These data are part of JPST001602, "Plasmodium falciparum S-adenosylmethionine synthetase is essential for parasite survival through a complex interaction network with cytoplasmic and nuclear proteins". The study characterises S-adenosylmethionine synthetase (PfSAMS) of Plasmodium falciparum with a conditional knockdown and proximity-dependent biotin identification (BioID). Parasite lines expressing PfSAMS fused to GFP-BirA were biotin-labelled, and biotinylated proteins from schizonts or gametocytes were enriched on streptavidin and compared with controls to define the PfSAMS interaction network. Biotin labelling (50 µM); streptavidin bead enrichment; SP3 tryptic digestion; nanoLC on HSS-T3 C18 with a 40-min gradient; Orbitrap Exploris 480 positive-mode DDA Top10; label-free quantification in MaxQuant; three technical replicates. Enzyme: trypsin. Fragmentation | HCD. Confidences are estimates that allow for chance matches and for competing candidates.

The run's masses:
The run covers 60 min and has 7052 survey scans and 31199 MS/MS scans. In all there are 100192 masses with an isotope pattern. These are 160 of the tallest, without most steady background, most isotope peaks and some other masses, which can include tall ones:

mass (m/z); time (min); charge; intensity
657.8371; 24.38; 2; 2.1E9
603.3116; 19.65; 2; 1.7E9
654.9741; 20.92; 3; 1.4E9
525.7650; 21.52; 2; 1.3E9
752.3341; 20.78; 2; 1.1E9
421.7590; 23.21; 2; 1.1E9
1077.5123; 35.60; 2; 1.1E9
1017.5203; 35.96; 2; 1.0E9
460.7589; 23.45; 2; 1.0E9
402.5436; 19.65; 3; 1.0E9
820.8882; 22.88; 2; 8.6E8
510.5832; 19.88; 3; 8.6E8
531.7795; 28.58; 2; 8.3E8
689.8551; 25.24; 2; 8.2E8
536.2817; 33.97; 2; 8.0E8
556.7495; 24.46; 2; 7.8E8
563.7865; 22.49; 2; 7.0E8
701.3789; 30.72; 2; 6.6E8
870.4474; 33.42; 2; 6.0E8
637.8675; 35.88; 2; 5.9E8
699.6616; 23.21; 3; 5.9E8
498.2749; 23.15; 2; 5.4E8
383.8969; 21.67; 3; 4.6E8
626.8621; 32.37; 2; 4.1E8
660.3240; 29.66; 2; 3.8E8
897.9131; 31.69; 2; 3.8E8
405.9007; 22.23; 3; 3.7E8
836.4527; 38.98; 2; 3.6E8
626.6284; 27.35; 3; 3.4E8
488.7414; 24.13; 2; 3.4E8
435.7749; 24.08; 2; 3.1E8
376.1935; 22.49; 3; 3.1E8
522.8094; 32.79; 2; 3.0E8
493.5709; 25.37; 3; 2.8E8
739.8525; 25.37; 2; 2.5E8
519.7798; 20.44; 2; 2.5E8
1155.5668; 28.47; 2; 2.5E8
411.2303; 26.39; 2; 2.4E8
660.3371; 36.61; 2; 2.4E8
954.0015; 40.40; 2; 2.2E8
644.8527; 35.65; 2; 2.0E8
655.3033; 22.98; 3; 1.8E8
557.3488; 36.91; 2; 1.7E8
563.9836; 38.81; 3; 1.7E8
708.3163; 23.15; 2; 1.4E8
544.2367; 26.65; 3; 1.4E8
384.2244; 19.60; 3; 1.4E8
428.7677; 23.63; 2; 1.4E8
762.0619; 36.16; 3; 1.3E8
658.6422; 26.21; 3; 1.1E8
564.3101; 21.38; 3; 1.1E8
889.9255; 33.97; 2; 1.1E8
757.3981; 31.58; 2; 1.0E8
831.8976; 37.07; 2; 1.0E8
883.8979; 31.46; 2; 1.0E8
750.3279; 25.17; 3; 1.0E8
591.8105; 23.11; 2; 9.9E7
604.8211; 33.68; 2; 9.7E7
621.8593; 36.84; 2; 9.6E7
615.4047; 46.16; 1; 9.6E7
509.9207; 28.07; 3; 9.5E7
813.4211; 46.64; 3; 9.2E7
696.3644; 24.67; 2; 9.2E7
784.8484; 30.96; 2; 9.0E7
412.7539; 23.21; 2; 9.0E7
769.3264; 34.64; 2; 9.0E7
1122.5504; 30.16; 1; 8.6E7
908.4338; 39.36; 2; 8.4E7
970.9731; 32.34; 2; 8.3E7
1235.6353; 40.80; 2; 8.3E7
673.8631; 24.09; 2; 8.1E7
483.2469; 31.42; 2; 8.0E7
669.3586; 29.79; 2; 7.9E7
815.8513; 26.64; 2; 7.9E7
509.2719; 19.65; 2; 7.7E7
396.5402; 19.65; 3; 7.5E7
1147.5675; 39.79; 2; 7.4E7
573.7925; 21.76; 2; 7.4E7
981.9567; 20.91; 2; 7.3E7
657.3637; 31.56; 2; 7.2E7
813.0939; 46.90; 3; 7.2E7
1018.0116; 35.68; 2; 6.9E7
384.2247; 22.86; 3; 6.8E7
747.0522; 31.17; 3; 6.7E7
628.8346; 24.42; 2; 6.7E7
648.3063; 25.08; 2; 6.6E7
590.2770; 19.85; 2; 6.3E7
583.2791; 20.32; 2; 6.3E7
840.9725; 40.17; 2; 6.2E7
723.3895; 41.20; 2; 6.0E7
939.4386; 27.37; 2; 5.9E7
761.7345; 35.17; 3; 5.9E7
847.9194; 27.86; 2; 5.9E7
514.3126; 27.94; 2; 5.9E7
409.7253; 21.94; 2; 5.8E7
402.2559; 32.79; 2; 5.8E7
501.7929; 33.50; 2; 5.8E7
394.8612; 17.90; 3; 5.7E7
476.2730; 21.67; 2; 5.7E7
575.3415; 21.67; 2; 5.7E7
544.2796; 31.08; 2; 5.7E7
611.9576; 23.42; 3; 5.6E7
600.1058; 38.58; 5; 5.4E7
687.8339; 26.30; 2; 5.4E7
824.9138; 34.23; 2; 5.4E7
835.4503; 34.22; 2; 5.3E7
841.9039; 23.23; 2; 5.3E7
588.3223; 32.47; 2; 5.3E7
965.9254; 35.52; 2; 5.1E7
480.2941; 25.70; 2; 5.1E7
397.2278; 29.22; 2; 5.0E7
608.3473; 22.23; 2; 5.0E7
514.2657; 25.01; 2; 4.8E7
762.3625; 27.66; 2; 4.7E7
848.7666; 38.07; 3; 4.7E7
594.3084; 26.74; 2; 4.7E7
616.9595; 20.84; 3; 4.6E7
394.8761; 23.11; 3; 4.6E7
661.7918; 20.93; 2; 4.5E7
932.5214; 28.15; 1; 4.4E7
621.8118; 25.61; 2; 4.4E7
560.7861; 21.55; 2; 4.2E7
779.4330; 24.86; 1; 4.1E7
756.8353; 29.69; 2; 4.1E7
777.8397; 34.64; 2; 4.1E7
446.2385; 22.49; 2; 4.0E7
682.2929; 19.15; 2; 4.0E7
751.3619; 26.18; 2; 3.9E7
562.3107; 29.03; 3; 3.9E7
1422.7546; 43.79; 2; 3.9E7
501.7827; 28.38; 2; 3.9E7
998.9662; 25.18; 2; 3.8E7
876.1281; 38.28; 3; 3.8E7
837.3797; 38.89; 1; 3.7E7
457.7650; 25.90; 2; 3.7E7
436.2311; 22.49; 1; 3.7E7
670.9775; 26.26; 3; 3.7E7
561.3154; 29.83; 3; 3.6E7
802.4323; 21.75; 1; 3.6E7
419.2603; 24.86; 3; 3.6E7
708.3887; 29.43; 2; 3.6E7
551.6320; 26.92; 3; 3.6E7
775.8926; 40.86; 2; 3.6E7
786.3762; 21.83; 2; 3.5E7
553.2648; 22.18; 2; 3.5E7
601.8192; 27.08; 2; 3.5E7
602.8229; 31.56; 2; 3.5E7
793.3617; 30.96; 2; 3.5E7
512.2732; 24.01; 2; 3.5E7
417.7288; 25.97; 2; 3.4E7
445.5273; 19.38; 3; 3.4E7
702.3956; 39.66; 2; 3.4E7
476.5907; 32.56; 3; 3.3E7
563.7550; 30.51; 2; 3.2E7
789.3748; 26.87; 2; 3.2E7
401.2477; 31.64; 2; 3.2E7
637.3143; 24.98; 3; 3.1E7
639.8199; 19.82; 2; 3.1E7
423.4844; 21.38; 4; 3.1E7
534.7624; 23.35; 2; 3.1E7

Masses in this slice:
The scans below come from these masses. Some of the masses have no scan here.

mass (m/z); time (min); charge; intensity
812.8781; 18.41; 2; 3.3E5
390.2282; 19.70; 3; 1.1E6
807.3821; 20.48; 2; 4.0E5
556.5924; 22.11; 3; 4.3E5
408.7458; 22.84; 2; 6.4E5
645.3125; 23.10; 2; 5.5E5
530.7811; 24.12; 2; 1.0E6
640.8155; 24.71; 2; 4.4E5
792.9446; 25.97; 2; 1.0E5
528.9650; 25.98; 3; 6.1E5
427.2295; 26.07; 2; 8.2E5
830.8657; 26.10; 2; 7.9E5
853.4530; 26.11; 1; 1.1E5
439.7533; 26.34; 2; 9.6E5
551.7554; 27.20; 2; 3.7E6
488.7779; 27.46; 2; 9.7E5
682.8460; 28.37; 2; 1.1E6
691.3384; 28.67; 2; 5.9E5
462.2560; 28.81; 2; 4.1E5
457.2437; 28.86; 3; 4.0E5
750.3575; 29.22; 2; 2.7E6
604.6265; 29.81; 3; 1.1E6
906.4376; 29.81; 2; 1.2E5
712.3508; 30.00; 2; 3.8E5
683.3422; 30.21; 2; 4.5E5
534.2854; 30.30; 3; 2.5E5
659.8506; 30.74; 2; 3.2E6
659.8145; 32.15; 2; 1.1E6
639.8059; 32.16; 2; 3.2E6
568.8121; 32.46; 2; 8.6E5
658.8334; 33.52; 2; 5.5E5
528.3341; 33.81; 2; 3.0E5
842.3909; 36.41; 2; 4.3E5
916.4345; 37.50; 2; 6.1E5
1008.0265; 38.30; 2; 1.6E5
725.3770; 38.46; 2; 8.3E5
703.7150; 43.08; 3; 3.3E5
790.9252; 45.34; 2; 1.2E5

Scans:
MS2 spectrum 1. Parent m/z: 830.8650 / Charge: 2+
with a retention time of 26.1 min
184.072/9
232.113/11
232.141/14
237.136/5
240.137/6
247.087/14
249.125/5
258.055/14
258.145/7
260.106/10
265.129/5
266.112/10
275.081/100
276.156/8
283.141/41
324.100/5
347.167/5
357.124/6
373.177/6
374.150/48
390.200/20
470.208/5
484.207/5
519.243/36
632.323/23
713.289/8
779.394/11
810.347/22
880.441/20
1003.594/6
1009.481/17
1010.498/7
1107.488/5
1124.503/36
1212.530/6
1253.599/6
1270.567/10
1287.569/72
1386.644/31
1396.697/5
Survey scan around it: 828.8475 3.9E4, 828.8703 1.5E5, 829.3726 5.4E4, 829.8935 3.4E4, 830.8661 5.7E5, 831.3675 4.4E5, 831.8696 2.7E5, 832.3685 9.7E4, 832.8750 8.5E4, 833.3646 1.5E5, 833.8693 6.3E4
Marked peaks: y2+ +EK at 276.156, y3+ +N at 390.200, y4+ +E at 519.243, y5+ +I at 632.323, y6+ +F at 779.394, y7+ +T at 880.441, y8+ +E at 1009.481, y9+ +D at 1124.503, y10+ +Y at 1287.569, y11+ +V at 1386.644, b2+ +NC[Carbamidomethyl] at 275.081, b3+ +V at 374.150, y2-H2O+ at 258.145, y3-NH3+ at 373.177, y9-NH3+ at 1107.488, y10-NH3+ at 1270.567, b2-NH3+ at 258.055, b3-NH3+ at 357.124, a2+ at 247.087, internal C[Carbamidomethyl]V-CO at 232.113, internal TF at 249.125, internal C[Carbamidomethyl]V at 260.106
Match: NC[Carbamidomethyl]VYDETFIENEK
Confidence in the match: very strong, 99%

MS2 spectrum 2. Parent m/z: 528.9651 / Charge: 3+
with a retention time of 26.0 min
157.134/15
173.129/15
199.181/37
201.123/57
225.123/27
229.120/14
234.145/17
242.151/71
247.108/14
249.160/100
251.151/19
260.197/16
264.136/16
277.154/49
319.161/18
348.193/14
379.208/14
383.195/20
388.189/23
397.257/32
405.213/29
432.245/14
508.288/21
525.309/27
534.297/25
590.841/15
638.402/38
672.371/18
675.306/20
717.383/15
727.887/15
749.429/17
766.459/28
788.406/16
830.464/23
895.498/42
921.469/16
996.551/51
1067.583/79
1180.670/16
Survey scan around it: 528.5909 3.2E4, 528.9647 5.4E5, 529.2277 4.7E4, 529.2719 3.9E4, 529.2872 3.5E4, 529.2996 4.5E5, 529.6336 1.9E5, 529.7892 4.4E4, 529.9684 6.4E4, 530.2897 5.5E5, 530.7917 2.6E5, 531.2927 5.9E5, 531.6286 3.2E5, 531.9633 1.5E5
Marked peaks: y2+ +IK at 260.197, y3+ +H at 397.257, y5+ +IQ at 638.402, y6+ +Q at 766.459, y7+ +E at 895.498, y8+ +T at 996.551, y9+ +A at 1067.583, y9++ at 534.297, y10+ +L at 1180.670, y10++ at 590.841, y11++ +Y at 672.371, b2+ +IQ at 242.151, b3+ +Y at 405.213, y4-NH3+ at 508.288, y6-NH3+ at 749.429, y12-NH3++ at 727.887, b2-NH3+ at 225.123, b3-NH3+ at 388.189, internal YL-CO at 249.160, internal HI at 251.151, internal YL at 277.154, internal YLA at 348.193, internal IQH at 379.208
Match: IQYLATEQIQHIK
Confidence in the match: very strong, 99%

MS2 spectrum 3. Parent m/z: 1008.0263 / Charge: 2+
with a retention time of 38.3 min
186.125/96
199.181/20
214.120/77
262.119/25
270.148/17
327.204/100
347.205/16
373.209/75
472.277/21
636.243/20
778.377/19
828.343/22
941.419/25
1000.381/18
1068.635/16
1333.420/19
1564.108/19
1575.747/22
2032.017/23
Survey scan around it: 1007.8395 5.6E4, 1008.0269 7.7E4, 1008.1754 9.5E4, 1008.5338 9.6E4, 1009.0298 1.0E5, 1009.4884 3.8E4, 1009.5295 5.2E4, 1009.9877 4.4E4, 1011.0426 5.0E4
Marked peaks: y3+ +PEK at 373.209, y4+ +V at 472.277, y13+ at 1575.747, b2+ +NV at 214.120, b3+ +L at 327.204, a2+ at 186.125
Match: NVLIYDGSEYLIYVPEK
Confidence in the match: strong, 90%

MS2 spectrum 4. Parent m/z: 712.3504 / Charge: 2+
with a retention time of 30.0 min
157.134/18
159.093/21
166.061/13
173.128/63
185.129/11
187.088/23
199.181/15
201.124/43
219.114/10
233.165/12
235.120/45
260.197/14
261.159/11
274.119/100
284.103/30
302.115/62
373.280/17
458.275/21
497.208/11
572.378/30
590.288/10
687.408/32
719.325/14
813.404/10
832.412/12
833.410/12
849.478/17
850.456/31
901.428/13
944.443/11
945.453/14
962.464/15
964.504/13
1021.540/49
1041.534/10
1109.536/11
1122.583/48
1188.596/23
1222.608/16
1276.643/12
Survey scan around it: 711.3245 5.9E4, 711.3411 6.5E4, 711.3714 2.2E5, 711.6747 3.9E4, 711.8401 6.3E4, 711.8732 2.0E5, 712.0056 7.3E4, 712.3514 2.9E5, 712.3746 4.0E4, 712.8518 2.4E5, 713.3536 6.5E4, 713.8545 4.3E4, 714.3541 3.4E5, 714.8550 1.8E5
Marked peaks: y2+ +LK at 260.197, y3+ +L at 373.280, y5+ +AQ at 572.378, y6+ +N[Deamidated] at 687.408, y7+ +Y at 850.456, y8+ +N at 964.504, y9+ +G at 1021.540, y10+ +T at 1122.583, b2+ +DW at 302.115, b2-H2O+ at 284.103, a2+ at 274.119, immonium W at 159.093
Match: DWTGNYN[Deamidated]AQLLK
Confidence in the match: strong, 95%
Could also be: DWTGN[Deamidated]YNAQLLK (very weak, 5%)

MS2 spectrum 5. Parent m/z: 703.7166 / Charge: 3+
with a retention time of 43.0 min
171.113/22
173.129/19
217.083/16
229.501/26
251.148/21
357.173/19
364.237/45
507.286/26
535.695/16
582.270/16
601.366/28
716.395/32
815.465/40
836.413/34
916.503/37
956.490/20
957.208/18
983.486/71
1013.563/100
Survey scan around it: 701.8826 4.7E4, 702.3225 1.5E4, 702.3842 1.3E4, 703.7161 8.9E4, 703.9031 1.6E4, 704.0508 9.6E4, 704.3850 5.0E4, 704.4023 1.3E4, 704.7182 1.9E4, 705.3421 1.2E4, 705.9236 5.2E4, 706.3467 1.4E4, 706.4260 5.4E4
Marked peaks: y5+ at 601.366, y6+ +D at 716.395, y7+ +V at 815.465, y8+ +T at 916.503, y9+ +P at 1013.563, y9++ at 507.286, b2+ +IH at 251.148, b3+ +L at 364.237, b7+ at 836.413, b8+ +F at 983.486
Match: IHLLEDDFLPTVDLIAER
Confidence in the match: very strong, 99%

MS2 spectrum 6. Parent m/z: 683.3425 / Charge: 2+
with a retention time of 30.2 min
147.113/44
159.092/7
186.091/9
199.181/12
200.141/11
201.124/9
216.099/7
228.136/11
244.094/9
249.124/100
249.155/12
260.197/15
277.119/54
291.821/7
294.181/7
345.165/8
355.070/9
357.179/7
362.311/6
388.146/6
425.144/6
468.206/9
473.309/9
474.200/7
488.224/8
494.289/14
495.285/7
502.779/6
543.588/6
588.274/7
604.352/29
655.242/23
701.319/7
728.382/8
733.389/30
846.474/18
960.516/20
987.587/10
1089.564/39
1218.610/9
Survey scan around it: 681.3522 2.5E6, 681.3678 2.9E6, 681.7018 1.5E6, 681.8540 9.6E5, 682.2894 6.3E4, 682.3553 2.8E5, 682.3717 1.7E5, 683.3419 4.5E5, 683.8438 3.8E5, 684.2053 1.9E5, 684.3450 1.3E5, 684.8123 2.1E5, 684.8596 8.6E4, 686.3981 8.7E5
Marked peaks: y1+ +K at 147.113, y2+ +I at 260.197, y4+ +NV at 473.309, y5+ +M at 604.352, y6+ +E at 733.389, y7+ +L at 846.474, y8+ +N at 960.516, y9+ +E at 1089.564, y10+ +E at 1218.610, b2+ +FE at 277.119, b3-H2O+ at 388.146, a2+ at 249.124, internal NL-CO at 200.141, internal EN-CO at 216.099, internal NL at 228.136, internal EN at 244.094, internal ENL at 357.179, internal EMNV at 474.200
Match: FEENLEMNVIK
Confidence in the match: very strong, 99%

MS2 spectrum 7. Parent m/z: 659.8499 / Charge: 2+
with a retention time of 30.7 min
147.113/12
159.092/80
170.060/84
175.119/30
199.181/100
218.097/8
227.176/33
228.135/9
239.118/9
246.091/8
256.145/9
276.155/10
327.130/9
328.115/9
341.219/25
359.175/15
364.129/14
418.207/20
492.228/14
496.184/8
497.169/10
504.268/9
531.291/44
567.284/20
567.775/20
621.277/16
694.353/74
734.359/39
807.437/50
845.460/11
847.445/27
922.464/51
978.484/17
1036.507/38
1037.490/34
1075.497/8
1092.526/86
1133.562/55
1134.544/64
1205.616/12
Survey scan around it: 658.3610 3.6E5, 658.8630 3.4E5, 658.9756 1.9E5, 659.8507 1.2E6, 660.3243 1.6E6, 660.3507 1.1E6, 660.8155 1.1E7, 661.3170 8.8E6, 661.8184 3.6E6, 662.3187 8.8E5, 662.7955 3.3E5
Marked peaks: y1+ +K at 147.113, y2+ +E at 276.155, y4+ +SE at 492.228, y5+ +E at 621.277, y6+ +L at 734.359, y7+ +I at 847.445, y8+ +M at 978.484, y9+ +N at 1092.526, y10+ +I at 1205.616, b2+ +II at 227.176, b3+ +N at 341.219, y9-NH3+ at 1075.497, a2+ at 199.181, internal INM at 359.175
Match: IINMILESEEK
Confidence in the match: very strong, 99%
Likely also present: WPNDLYLQDR (2+, m/z 660.32): y1+ at 175.119, y3+ at 418.207, y4+ at 531.291, y5+ at 694.353, y6+ at 807.437, y7+ at 922.464, y8+ at 1036.507, y9+ at 1133.562

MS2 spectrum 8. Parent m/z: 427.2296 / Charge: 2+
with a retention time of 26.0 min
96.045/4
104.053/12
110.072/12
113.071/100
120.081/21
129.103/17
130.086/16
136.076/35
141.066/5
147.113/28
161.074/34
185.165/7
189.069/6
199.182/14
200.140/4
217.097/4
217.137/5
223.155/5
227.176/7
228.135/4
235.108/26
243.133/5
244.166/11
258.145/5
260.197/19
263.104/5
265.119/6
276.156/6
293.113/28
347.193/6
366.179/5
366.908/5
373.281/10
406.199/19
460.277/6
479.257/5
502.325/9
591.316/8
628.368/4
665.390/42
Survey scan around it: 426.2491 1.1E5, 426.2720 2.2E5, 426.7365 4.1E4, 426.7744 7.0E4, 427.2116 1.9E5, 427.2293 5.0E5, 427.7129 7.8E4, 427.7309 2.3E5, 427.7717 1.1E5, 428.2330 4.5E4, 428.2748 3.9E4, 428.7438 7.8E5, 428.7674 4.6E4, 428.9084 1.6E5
Marked peaks: y1+ +K at 147.113, y2+ +I at 260.197, y3+ +I at 373.281, y4+ +E at 502.325, y5+ +Y at 665.390, b2+ +GM at 189.069, y1-H2O+ at 129.103, y1-NH3+ at 130.086, a2+ at 161.074, internal YEI at 406.199, immonium M at 104.053, immonium Y at 136.076
Match: GMYEIIK
Confidence in the match: very strong, 99%

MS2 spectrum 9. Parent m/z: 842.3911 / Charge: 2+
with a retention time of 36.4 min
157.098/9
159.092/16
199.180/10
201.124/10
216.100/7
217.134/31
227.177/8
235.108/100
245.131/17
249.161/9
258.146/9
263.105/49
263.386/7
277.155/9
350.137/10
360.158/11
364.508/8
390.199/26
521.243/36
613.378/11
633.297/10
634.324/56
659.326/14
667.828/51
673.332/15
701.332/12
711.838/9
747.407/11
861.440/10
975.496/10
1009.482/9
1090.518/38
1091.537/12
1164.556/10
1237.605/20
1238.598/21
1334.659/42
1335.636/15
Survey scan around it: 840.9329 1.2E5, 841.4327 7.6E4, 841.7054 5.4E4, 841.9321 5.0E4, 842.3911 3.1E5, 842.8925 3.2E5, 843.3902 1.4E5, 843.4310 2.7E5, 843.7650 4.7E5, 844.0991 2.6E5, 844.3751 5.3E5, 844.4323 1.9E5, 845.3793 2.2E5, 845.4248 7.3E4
Marked peaks: y3+ +NEK at 390.199, y4+ +M at 521.243, y5+ +L at 634.324, y6+ +I at 747.407, y7+ +N at 861.440, y8+ +N at 975.496, y9+ +D at 1090.518, y10+ +F at 1237.605, y11+ +P at 1334.659, y11++ at 667.828, b2+ +DF at 263.105, b3+ +S at 350.137, y2-H2O+ at 258.146, a2+ at 235.108, internal IL-CO at 199.180, internal PF-CO at 217.134, internal IL at 227.177, internal PF at 245.131, internal PFD at 360.158, internal PFDNNI at 701.332, y10+ 13C at 1238.598
Match: DFSPFDNNILMNEK
Confidence in the match: very strong, 99%

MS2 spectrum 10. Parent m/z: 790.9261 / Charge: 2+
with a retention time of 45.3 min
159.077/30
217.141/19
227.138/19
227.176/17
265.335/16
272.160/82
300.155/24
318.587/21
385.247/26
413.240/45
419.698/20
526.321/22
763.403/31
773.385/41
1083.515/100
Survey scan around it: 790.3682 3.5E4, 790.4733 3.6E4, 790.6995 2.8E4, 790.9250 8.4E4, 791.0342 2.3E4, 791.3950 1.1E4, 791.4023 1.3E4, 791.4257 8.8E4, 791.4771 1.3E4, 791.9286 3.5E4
Marked peaks: y8+ at 1083.515, b2+ +SA at 159.077, b3+ +I at 272.160, b4+ +I at 385.247, internal II at 227.176
Match: SAIILPYFDDWIK
Confidence in the match: strong, 90%

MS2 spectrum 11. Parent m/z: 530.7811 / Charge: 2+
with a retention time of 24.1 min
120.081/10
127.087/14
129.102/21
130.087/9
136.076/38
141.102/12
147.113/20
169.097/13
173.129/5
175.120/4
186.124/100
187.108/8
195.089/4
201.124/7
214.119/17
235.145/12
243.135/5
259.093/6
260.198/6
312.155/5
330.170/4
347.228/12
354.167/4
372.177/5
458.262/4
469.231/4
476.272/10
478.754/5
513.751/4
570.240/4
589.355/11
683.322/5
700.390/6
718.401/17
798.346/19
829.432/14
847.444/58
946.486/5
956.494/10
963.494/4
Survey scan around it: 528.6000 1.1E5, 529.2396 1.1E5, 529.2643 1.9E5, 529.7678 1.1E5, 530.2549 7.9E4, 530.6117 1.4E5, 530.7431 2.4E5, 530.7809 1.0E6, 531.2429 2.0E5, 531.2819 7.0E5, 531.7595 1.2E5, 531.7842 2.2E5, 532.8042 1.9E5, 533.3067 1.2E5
Marked peaks: y1+ +K at 147.113, y2+ +L at 260.198, y3+ +S at 347.228, y4+ +E at 476.272, y5+ +L at 589.355, y6+ +E at 718.401, y7+ +E at 847.444, b2+ +NV at 214.119, y1-H2O+ at 129.102, y1-NH3+ at 130.087, y4-H2O+ at 458.262, y6-H2O+ at 700.390, y7-H2O+ at 829.432, a2+ at 186.124, internal SL-CO at 173.129, internal SL at 201.124, internal EL at 243.135, internal EE at 259.093, internal EEL-H2O at 354.167, internal EEL at 372.177
Match: NVEELESLK
Confidence in the match: very strong, 99%

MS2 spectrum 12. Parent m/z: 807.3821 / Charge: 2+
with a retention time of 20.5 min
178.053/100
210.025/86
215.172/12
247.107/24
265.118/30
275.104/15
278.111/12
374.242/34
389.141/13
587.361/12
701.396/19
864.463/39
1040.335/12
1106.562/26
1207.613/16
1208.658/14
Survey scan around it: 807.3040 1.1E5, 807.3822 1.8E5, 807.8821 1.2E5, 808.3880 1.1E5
Marked peaks: y3+ +NIK at 374.242, y6+ +NNV at 701.396, y7+ +Y at 864.463, y9+ +NQ at 1106.562, y10+ +T at 1207.613, b2-H2O+ at 275.104, a2+ at 265.118
Match: EYNTNQYNNVNIK
Confidence in the match: very strong, 99%

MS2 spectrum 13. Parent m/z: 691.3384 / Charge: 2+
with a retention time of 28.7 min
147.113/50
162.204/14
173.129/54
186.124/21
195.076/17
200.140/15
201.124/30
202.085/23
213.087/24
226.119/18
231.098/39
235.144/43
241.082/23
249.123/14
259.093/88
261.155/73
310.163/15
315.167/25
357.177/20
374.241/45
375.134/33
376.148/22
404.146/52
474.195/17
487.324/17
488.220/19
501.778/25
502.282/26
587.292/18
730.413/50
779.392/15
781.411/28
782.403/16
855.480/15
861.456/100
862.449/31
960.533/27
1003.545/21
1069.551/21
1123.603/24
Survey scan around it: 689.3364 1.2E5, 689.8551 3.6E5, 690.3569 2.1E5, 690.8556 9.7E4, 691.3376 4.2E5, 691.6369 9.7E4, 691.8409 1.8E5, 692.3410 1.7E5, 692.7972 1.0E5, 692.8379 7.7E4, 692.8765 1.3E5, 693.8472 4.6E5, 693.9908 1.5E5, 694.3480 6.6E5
Marked peaks: y1+ +K at 147.113, y2+ +N at 261.155, y3+ +I at 374.241, y4+ +I at 487.324, y6+ +NE at 730.413, y7+ +M at 861.456, y8+ +V at 960.533, y9+ +Y at 1123.603, b2+ +EE at 259.093, b2-H2O+ at 241.082, b3-H2O+ at 404.146, a2+ at 231.098, internal NEI at 357.177, internal MNE at 375.134, internal MNEI at 488.220
Match: EEYVMNEIINK
Confidence in the match: very strong, 99%

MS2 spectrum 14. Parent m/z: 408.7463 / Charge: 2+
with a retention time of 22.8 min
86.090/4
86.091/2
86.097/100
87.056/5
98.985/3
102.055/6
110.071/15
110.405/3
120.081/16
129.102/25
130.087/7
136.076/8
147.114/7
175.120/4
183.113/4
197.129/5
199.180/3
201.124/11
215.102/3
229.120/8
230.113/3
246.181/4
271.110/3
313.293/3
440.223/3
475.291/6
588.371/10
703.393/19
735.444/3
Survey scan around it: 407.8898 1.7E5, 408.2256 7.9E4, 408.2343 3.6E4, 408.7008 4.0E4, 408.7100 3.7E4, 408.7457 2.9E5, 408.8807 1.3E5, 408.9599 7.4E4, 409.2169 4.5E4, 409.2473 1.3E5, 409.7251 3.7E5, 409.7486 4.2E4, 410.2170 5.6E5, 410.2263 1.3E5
Marked peaks: y1+ +K at 147.114, y2+ +V at 246.181, y4+ +TQ at 475.291, y5+ +L at 588.371, y6+ +D at 703.393, b2+ +ID at 229.120, y1-H2O+ at 129.102, y1-NH3+ at 130.087, a2+ at 201.124, internal TQ at 230.113, immonium L/I at 86.097
Match: IDLTQVK
Confidence in the match: very strong, 98%

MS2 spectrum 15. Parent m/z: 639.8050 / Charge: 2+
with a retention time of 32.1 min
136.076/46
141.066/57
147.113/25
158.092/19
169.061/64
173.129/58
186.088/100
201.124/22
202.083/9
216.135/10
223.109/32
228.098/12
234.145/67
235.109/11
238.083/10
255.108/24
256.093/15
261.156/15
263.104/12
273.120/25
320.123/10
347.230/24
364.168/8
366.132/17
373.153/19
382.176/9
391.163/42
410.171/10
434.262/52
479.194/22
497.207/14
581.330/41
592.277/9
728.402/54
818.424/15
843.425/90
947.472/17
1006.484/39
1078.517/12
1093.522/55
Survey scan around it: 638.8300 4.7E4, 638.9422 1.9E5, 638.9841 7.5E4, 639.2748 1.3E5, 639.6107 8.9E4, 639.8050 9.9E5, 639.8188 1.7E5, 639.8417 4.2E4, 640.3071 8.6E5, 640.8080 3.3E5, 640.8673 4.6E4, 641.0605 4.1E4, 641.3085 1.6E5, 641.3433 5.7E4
Marked peaks: y1+ +K at 147.113, y2+ +S at 234.145, y3+ +I at 347.230, y4+ +S at 434.262, y5+ +F at 581.330, y6+ +F at 728.402, y7+ +D at 843.425, y8+ +Y at 1006.484, y9+ +S at 1093.522, b2+ +AN at 186.088, b3+ +S at 273.120, y2-H2O+ at 216.135, b2-NH3+ at 169.061, b3-H2O+ at 255.108, b3-NH3+ at 256.093, a2+ at 158.092, internal NS at 202.083, internal FS at 235.109, internal DF at 263.104, internal FFS-H2O at 364.168, internal SYD at 366.132, internal FFS at 382.176, internal DFF at 410.171, internal DFFS at 497.207, immonium Y at 136.076
Match: ANSYDFFSISK
Confidence in the match: very strong, 99%
Likely also present: SLMEEIESVGGK (2+, m/z 639.82): b2+ at 201.124, y3+ at 261.156, y8+ at 818.424, y9+ at 947.472, y10+ at 1078.517

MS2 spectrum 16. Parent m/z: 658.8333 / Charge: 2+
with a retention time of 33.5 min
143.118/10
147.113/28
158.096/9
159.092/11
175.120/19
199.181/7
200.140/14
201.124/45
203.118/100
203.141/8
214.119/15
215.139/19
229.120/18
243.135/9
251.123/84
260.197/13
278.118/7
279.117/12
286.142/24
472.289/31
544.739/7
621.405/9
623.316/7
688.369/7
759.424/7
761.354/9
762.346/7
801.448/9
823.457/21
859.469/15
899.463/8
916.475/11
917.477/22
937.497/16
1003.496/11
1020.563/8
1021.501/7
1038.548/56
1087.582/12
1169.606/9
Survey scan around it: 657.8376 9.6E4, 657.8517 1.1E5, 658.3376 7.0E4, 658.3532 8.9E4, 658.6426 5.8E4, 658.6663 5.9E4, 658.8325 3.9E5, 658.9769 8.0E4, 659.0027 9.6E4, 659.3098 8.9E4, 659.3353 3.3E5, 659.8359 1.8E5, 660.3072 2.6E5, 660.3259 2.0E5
Marked peaks: y1+ +K at 147.113, y2+ +I at 260.197, y7+ at 823.457, y8+ +N at 937.497, y9+ +T at 1038.548, b2+ +FM at 279.117, a2+ at 251.123
Match: FMTNSDFTLIK
Confidence in the match: very strong, 99%

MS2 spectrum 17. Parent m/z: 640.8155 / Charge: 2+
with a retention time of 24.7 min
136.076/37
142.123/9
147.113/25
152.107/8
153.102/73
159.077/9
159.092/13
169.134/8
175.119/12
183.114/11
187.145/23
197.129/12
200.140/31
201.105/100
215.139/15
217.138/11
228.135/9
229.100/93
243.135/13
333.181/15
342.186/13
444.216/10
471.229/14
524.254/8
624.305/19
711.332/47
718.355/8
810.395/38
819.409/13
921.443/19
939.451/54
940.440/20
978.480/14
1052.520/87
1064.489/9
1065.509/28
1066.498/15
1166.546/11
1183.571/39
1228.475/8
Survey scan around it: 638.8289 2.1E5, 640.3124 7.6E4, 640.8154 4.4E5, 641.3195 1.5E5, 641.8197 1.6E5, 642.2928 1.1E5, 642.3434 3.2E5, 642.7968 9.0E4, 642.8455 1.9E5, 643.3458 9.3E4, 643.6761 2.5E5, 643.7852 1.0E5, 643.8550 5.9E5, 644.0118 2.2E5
Marked peaks: y1+ +K at 147.113, y3+ +GE at 333.181, y5+ +YQ at 624.305, y6+ +S at 711.332, y7+ +V at 810.395, y8+ +E at 939.451, y9+ +I at 1052.520, y10+ +M at 1183.571, b2+ +PM at 229.100, b3+ +I at 342.186, b4+ +E at 471.229, y4-NH3+ at 444.216, y8-H2O+ at 921.443, y10-NH3+ at 1166.546, a2+ at 201.105, internal IE-CO at 215.139, internal IE at 243.135, immonium Y at 136.076
Match: PMIEVSYQGEK
Confidence in the match: very strong, 99%

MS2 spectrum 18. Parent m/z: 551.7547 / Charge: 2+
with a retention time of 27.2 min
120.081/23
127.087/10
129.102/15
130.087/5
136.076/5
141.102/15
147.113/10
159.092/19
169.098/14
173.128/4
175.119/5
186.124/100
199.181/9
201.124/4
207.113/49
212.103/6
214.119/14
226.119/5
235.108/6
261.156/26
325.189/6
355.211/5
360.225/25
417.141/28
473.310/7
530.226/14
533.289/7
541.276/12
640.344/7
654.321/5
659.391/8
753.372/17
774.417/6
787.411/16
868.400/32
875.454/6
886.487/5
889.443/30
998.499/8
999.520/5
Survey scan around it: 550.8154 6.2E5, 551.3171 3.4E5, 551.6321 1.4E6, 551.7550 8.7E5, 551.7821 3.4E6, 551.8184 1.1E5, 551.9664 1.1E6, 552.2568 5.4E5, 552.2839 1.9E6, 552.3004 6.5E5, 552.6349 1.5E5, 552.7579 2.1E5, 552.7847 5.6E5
Marked peaks: y1+ +R at 175.119, y4+ +MNI at 533.289, y6+ +GY at 753.372, y7+ +D at 868.400, b2+ +SF at 235.108, a2+ at 207.113, immonium F at 120.081, immonium Y at 136.076
Match: SFDGYMNIR
Confidence in the match: very strong, 99%
Likely also present: LSNQPNLVFVGEHAK (3+, m/z 551.63): y1+ at 147.113, b2+ at 201.124, y3+ at 355.211, y5+ at 541.276, y6+ at 640.344, b6+ at 654.321, y7+ at 787.411

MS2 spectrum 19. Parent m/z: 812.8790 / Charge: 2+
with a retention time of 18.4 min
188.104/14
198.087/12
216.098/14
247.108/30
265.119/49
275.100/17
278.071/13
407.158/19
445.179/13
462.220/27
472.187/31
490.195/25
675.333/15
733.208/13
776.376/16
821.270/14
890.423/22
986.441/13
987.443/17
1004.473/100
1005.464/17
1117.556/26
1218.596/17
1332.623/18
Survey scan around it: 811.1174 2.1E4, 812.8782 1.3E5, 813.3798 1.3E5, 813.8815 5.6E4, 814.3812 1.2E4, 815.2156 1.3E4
Marked peaks: y4+ at 462.220, y6+ +NV at 675.333, y7+ +T at 776.376, y8+ +N at 890.423, y9+ +N at 1004.473, y10+ +I at 1117.556, y11+ +T at 1218.596, y12+ +N at 1332.623, b3+ +EYN at 407.158, y9-H2O+ at 986.441, y9-NH3+ at 987.443, b2-H2O+ at 275.100, b4-H2O+ at 490.195, a2+ at 265.119, internal NT-CO at 188.104, internal NT-H2O at 198.087, internal NT at 216.098
Match: EYNTINNTNVEGEK
Confidence in the match: very strong, 99%

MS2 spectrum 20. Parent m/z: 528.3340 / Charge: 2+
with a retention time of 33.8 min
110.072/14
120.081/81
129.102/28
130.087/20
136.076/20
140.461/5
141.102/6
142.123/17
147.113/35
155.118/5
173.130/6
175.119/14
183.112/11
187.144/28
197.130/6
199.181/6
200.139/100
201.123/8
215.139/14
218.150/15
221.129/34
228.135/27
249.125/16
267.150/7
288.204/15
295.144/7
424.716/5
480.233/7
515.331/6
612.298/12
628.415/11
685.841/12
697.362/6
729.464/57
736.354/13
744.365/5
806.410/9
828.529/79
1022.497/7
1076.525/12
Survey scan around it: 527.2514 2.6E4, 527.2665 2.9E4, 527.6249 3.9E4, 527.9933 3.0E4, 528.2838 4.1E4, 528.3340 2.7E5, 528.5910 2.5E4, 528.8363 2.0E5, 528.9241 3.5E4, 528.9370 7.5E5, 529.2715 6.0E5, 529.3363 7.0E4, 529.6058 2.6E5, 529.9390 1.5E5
Marked peaks: y1+ +R at 175.119, y2+ +I at 288.204, y4+ +NL at 515.331, y5+ +I at 628.415, y6+ +T at 729.464, y7+ +V at 828.529, b2+ +NI at 228.135, a2+ at 200.139
Match: NIVTINLIR
Confidence in the match: very strong, 99%

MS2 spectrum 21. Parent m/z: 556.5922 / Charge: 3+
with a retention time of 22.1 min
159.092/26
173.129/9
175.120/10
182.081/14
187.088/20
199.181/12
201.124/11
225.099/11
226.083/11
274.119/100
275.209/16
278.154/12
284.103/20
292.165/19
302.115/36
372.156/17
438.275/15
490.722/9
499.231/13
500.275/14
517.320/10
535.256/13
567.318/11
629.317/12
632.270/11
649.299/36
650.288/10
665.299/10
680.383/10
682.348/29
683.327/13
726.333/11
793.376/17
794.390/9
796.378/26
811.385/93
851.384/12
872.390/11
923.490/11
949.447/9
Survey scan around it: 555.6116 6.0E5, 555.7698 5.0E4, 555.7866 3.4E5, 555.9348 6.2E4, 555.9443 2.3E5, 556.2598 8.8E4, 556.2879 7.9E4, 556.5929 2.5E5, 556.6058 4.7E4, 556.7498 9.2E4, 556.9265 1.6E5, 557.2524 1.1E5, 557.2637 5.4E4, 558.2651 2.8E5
Marked peaks: y2+ +MK at 278.154, y4+ +EQ at 535.256, y5+ +N at 649.299, b4+ at 500.275, b5+ +E at 629.317, y5-NH3+ at 632.270, b6-NH3+ at 726.333
Match: KEELENEFNEQMK
Confidence in the match: very strong, 99%

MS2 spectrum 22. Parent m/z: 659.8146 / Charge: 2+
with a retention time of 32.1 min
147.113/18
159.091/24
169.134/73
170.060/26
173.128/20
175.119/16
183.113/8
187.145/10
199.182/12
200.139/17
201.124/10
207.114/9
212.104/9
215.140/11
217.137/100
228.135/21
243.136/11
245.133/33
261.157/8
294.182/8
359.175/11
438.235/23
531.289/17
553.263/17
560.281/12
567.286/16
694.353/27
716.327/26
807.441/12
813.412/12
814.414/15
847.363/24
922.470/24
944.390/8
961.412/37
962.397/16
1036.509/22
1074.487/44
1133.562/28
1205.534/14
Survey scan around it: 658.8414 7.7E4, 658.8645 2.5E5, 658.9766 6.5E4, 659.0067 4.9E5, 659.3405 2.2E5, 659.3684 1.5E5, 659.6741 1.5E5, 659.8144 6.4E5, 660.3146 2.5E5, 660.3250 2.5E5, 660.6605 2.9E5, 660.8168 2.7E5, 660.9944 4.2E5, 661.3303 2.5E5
Marked peaks: y1+ +K at 147.113, y2+ +F at 294.182, y4+ +GS at 438.235, y5+ +D at 553.263, y6+ +Y at 716.327, y7+ +M at 847.363, y8+ +N at 961.412, y9+ +L at 1074.487, y10+ +M at 1205.534, b2+ +IM at 245.133, y8-NH3+ at 944.390, a2+ at 217.137, internal LN-CO at 200.139, internal LN at 228.135, internal MLN at 359.175
Match: IMLNMYDGSFK
Confidence in the match: very strong, 99%
Likely also present: WPNDLYLQDR (2+, m/z 660.33): y1+ at 175.119, y4+ at 531.289, y5+ at 694.353, y6+ at 807.441, y7+ at 922.470, y8+ at 1036.509, y9+ at 1133.562

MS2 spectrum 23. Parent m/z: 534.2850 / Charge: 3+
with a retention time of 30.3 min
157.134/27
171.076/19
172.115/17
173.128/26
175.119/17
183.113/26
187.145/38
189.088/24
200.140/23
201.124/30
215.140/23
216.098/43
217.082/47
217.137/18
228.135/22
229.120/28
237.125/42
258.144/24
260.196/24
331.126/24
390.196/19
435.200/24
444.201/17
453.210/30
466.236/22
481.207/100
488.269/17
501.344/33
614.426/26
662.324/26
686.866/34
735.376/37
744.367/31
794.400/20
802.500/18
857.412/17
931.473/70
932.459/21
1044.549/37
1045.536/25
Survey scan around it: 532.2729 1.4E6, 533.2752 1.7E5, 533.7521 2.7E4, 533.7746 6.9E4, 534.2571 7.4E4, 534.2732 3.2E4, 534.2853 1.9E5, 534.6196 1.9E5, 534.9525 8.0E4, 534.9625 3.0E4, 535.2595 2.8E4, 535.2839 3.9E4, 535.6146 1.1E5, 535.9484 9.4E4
Marked peaks: y3+ +NEK at 390.196, y6+ +QYL at 794.400, y7+ +H at 931.473, y7++ at 466.236, y8+ +I at 1044.549, y11++ +TNI at 686.866, y12++ +D at 744.367, b2+ +ID at 229.120, b4+ +TN at 444.201, y2-H2O+ at 258.144, y12-H2O++ at 735.376, a2+ at 201.124, internal DTN at 331.126
Match: IDTNIIHQYLNEK
Confidence in the match: very strong, 99%

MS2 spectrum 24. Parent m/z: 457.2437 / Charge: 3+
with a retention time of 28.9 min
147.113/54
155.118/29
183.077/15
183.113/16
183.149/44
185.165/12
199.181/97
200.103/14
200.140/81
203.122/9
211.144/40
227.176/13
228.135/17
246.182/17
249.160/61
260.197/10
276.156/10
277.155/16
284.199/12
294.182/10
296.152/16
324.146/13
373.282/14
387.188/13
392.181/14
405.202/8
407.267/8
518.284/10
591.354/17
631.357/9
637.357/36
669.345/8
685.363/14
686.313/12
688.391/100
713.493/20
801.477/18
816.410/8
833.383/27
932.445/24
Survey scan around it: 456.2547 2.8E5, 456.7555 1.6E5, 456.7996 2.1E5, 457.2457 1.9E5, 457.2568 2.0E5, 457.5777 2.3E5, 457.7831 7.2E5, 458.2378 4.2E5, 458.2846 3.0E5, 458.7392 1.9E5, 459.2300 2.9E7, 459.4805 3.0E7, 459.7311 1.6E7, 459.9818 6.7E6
Marked peaks: y1+ +K at 147.113, y6+ at 686.313, y7+ +F at 833.383, y8+ +V at 932.445, b2+ +NI at 228.135, a2+ at 200.140, p++ at 685.363
Match: NIPLVFASHEDK
Confidence in the match: strong, 90%
Likely also present: LIGLIEEK (2+, m/z 457.78): b2+ at 227.176, y2+ at 276.156, b3+ at 284.199, y4+ at 518.284, y6+ at 688.391, y7+ at 801.477

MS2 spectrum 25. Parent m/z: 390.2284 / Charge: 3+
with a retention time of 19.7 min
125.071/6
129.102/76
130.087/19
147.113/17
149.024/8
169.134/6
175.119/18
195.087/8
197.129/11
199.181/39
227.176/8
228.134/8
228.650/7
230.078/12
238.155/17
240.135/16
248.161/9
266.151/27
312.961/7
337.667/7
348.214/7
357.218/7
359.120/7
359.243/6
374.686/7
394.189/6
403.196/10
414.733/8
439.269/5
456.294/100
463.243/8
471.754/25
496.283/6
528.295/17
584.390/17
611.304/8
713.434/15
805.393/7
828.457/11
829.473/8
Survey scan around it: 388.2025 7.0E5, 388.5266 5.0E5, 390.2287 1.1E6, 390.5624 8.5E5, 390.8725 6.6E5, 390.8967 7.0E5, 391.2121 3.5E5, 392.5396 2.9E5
Marked peaks: y1+ +R at 175.119, y3+ +LA at 359.243, y4+ +P at 456.294, y4++ at 228.650, y5+ +K at 584.390, y6+ +E at 713.434, y6++ at 357.218, y7+ +D at 828.457, y7++ at 414.733, y8++ +N at 471.754, y9++ +L at 528.295, b2+ +LL at 227.176, y4-NH3+ at 439.269, y6-H2O++ at 348.214, y8-NH3++ at 463.243, a2+ at 199.181, internal LN at 228.134, internal ND at 230.078, internal NDE at 359.120
Match: LLNDEKPLAR
Confidence in the match: very strong, 99%

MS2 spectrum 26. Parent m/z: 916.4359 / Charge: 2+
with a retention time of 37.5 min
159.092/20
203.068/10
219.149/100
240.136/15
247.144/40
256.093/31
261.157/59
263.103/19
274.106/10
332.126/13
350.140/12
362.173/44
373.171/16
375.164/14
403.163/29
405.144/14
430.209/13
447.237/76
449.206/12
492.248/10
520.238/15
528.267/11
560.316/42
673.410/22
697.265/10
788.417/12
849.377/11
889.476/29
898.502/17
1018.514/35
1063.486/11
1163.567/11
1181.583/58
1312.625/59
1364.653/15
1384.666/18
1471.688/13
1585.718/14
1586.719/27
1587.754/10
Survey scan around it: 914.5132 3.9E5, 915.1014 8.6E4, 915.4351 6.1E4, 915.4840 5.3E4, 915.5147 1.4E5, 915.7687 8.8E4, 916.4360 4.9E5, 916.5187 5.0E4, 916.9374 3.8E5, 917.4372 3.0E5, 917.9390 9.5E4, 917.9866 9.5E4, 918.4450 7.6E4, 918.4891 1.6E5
Marked peaks: y2+ +NK at 261.157, y3+ +W at 447.237, y4+ +L at 560.316, y5+ +L at 673.410, y6+ +D at 788.417, y7+ +T at 889.476, y8+ +E at 1018.514, y9+ +Y at 1181.583, y10+ +M at 1312.625, y13+ +DSA at 1585.718, b2+ +VF at 247.144, b3+ +D at 362.173, b4+ +S at 449.206, b5+ +A at 520.238, y3-NH3+ at 430.209, y9-H2O+ at 1163.567, a2+ at 219.149, a5+ at 492.248, internal DS at 203.068, internal FD at 263.103, internal DSAM at 405.144, immonium W at 159.092, y13+ 13C at 1586.719
Match: VFDSAMYETDLLWNK
Confidence in the match: very strong, 99%

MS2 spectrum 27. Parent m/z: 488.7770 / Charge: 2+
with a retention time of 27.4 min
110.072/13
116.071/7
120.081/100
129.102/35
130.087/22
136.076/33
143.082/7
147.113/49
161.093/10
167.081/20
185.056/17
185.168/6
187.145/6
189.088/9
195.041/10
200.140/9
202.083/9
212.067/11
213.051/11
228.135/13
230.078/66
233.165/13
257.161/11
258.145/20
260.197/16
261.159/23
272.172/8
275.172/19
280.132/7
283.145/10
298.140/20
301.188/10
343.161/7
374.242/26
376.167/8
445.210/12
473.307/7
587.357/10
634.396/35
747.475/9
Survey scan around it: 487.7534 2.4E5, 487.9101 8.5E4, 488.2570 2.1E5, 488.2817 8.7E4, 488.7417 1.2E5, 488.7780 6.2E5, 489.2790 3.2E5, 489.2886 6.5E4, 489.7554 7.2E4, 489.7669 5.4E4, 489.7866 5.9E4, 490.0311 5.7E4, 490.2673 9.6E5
Marked peaks: y1+ +K at 147.113, y2+ +Q at 275.172, y3+ +V at 374.242, y5+ +FI at 634.396, y6+ +I at 747.475, b2+ +DN at 230.078, b3+ +I at 343.161, y1-H2O+ at 129.102, y1-NH3+ at 130.087, y2-H2O+ at 257.161, y2-NH3+ at 258.145, b2-H2O+ at 212.067, b2-NH3+ at 213.051, a2+ at 202.083, internal NI-CO at 200.140, internal NI at 228.135, internal IF-CO at 233.165, internal IF at 261.159, immonium F at 120.081
Match: DNIFIVQK
Confidence in the match: strong, 90%

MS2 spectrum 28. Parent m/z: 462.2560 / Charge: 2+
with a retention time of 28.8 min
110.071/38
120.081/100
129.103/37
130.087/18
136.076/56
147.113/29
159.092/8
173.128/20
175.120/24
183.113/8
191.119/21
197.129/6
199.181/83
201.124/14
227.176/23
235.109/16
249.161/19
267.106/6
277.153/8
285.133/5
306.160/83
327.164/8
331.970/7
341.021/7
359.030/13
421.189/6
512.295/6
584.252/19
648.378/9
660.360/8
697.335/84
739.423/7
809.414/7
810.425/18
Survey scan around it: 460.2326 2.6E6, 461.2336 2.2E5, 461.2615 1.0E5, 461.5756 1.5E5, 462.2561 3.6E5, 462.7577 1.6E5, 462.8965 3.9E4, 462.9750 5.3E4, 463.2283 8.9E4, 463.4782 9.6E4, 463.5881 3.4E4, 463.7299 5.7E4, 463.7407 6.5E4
Marked peaks: y1+ +R at 175.120, y2+ +M at 306.160, y3+ +D at 421.189, y4+ +Y at 584.252, y5+ +L at 697.335, y6+ +I at 810.425, b2+ +II at 227.176, a2+ at 199.181, immonium Y at 136.076
Match: IILYDMR
Confidence in the match: very strong, 99%

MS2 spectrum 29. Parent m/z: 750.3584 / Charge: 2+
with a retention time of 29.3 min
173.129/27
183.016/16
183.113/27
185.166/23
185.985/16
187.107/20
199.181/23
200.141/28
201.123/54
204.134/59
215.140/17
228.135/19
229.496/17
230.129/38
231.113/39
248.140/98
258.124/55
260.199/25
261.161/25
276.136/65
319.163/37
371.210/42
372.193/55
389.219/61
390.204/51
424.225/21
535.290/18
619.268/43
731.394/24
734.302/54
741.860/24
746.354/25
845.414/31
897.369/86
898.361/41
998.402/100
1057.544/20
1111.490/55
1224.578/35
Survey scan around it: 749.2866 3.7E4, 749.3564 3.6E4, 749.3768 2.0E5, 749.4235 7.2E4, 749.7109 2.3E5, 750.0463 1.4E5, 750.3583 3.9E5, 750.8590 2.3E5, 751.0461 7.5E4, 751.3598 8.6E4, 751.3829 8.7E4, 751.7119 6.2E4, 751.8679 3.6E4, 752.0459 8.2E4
Marked peaks: y2+ +GK at 204.134, y3+ +D at 319.163, y4+ +A at 390.204, y6+ +ND at 619.268, y7+ +D at 734.302, y8+ +Y at 897.369, y9+ +T at 998.402, y10+ +L at 1111.490, y11+ +L at 1224.578, b2+ +QF at 276.136, b3+ +L at 389.219, y2-NH3+ at 187.107, b2-H2O+ at 258.124, b3-H2O+ at 371.210, b3-NH3+ at 372.193, a2+ at 248.140, internal LT at 215.140, internal FL at 261.161
Match: QFLLTYDNDADGK
Confidence in the match: very strong, 99%

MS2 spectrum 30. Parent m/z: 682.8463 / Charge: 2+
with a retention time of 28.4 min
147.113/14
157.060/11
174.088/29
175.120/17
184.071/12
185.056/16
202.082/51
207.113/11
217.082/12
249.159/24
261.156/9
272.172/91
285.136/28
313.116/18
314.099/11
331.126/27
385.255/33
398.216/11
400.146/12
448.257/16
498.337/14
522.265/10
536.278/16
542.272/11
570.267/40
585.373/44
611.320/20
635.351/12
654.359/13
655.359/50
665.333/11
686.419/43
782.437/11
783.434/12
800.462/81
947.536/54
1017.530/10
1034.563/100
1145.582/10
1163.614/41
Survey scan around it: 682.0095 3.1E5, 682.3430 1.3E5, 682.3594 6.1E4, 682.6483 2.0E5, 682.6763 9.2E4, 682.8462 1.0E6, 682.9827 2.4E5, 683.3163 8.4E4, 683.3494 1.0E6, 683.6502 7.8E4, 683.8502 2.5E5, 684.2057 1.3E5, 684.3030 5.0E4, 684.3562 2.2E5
Marked peaks: y1+ +R at 175.120, y2+ +P at 272.172, y3+ +I at 385.255, y4+ +I at 498.337, y5+ +S at 585.373, y6+ +T at 686.419, y7+ +N at 800.462, y8+ +F at 947.536, y9+ +S at 1034.563, y10+ +E at 1163.614, b2+ +NS at 202.082, b3+ +E at 331.126, y7-NH3+ at 783.434, y9-NH3+ at 1017.530, y10-H2O+ at 1145.582, b2-H2O+ at 184.071, b2-NH3+ at 185.056, b3-H2O+ at 313.116, b3-NH3+ at 314.099, b4-H2O+ at 400.146, a2+ at 174.088, internal SE at 217.082
Match: NSESFNTSIIPR
Confidence in the match: very strong, 99%

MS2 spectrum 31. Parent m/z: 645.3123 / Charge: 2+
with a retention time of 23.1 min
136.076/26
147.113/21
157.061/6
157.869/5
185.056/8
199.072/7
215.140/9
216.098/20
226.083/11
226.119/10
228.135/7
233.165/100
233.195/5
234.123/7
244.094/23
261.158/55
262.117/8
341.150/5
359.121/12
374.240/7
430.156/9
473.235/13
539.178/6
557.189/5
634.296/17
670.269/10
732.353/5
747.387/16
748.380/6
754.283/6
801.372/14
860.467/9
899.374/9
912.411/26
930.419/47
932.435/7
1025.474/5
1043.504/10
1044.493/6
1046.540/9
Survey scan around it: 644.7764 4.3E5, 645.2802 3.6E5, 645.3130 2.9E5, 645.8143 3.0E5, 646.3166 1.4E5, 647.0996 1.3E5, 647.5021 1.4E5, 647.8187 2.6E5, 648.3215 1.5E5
Marked peaks: y1+ +K at 147.113, y2+ +N at 261.158, y5+ +NMQ at 634.296, y6+ +I at 747.387, y7+ +L at 860.467, y9+ +DA at 1046.540, b2+ +NE at 244.094, b3+ +D at 359.121, b4+ +A at 430.156, b2-H2O+ at 226.083, a2+ at 216.098
Match: NEDALINMQNK
Confidence in the match: very strong, 99%

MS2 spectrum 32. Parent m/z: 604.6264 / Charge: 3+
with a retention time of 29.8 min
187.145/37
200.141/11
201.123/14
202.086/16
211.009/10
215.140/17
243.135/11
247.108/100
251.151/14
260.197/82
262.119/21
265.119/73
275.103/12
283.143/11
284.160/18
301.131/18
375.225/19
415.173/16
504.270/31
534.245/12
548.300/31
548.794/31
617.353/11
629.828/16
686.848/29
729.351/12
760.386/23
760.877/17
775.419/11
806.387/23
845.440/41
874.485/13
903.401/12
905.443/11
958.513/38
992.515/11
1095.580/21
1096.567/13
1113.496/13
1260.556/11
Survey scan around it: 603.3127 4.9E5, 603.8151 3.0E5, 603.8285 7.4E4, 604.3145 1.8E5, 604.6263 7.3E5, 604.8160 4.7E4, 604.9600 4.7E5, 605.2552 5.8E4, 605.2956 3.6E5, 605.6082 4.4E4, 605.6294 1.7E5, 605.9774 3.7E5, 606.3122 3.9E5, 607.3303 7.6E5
Marked peaks: y2+ +IK at 260.197, y3+ +D at 375.225, y4+ +E at 504.270, y5+ +I at 617.353, y7+ +NN at 845.440, y8+ +I at 958.513, y9+ +H at 1095.580, y9++ at 548.300, y10++ +Y at 629.828, y11++ +N at 686.848, y12++ +F at 760.386, b2-H2O+ at 275.103, a2+ at 265.119, internal IE-CO at 215.140, internal IE at 243.135, internal HI at 251.151, internal FN at 262.119, internal YH at 301.131, internal NYH at 415.173
Match: EYFNYHINNIEDIK
Confidence in the match: very strong, 99%

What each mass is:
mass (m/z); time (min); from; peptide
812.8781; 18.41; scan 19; EYNTINNTNVEGEK
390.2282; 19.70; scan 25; LLNDEKPLAR
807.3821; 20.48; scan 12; EYNTNQYNNVNIK
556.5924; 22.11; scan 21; KEELENEFNEQMK
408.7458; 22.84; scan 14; IDLTQVK
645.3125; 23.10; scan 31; NEDALINMQNK
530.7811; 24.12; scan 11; NVEELESLK
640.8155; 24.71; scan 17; PMIEVSYQGEK
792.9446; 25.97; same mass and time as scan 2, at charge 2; IQYLATEQIQHIK
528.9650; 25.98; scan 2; IQYLATEQIQHIK
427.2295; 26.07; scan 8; GMYEIIK
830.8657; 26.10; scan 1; NC[Carbamidomethyl]VYDETFIENEK
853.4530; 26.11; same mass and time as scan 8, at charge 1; GMYEIIK
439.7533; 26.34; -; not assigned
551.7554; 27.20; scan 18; SFDGYMNIR
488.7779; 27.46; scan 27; DNIFIVQK
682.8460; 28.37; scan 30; NSESFNTSIIPR
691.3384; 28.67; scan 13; EEYVMNEIINK
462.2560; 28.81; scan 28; IILYDMR
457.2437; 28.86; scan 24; NIPLVFASHEDK
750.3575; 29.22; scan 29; QFLLTYDNDADGK
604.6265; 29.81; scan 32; EYFNYHINNIEDIK
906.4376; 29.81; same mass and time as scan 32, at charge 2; EYFNYHINNIEDIK
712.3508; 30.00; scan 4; DWTGNYN[Deamidated]AQLLK (site uncertain)
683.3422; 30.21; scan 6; FEENLEMNVIK
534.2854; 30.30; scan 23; IDTNIIHQYLNEK
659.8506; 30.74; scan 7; IINMILESEEK
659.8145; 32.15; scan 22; IMLNMYDGSFK
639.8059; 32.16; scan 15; ANSYDFFSISK
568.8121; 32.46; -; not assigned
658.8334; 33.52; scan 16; FMTNSDFTLIK
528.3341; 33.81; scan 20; NIVTINLIR
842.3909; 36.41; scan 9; DFSPFDNNILMNEK
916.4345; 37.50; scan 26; VFDSAMYETDLLWNK
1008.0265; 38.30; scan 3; NVLIYDGSEYLIYVPEK
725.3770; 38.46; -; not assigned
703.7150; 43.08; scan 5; IHLLEDDFLPTVDLIAER
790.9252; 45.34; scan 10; SAIILPYFDDWIK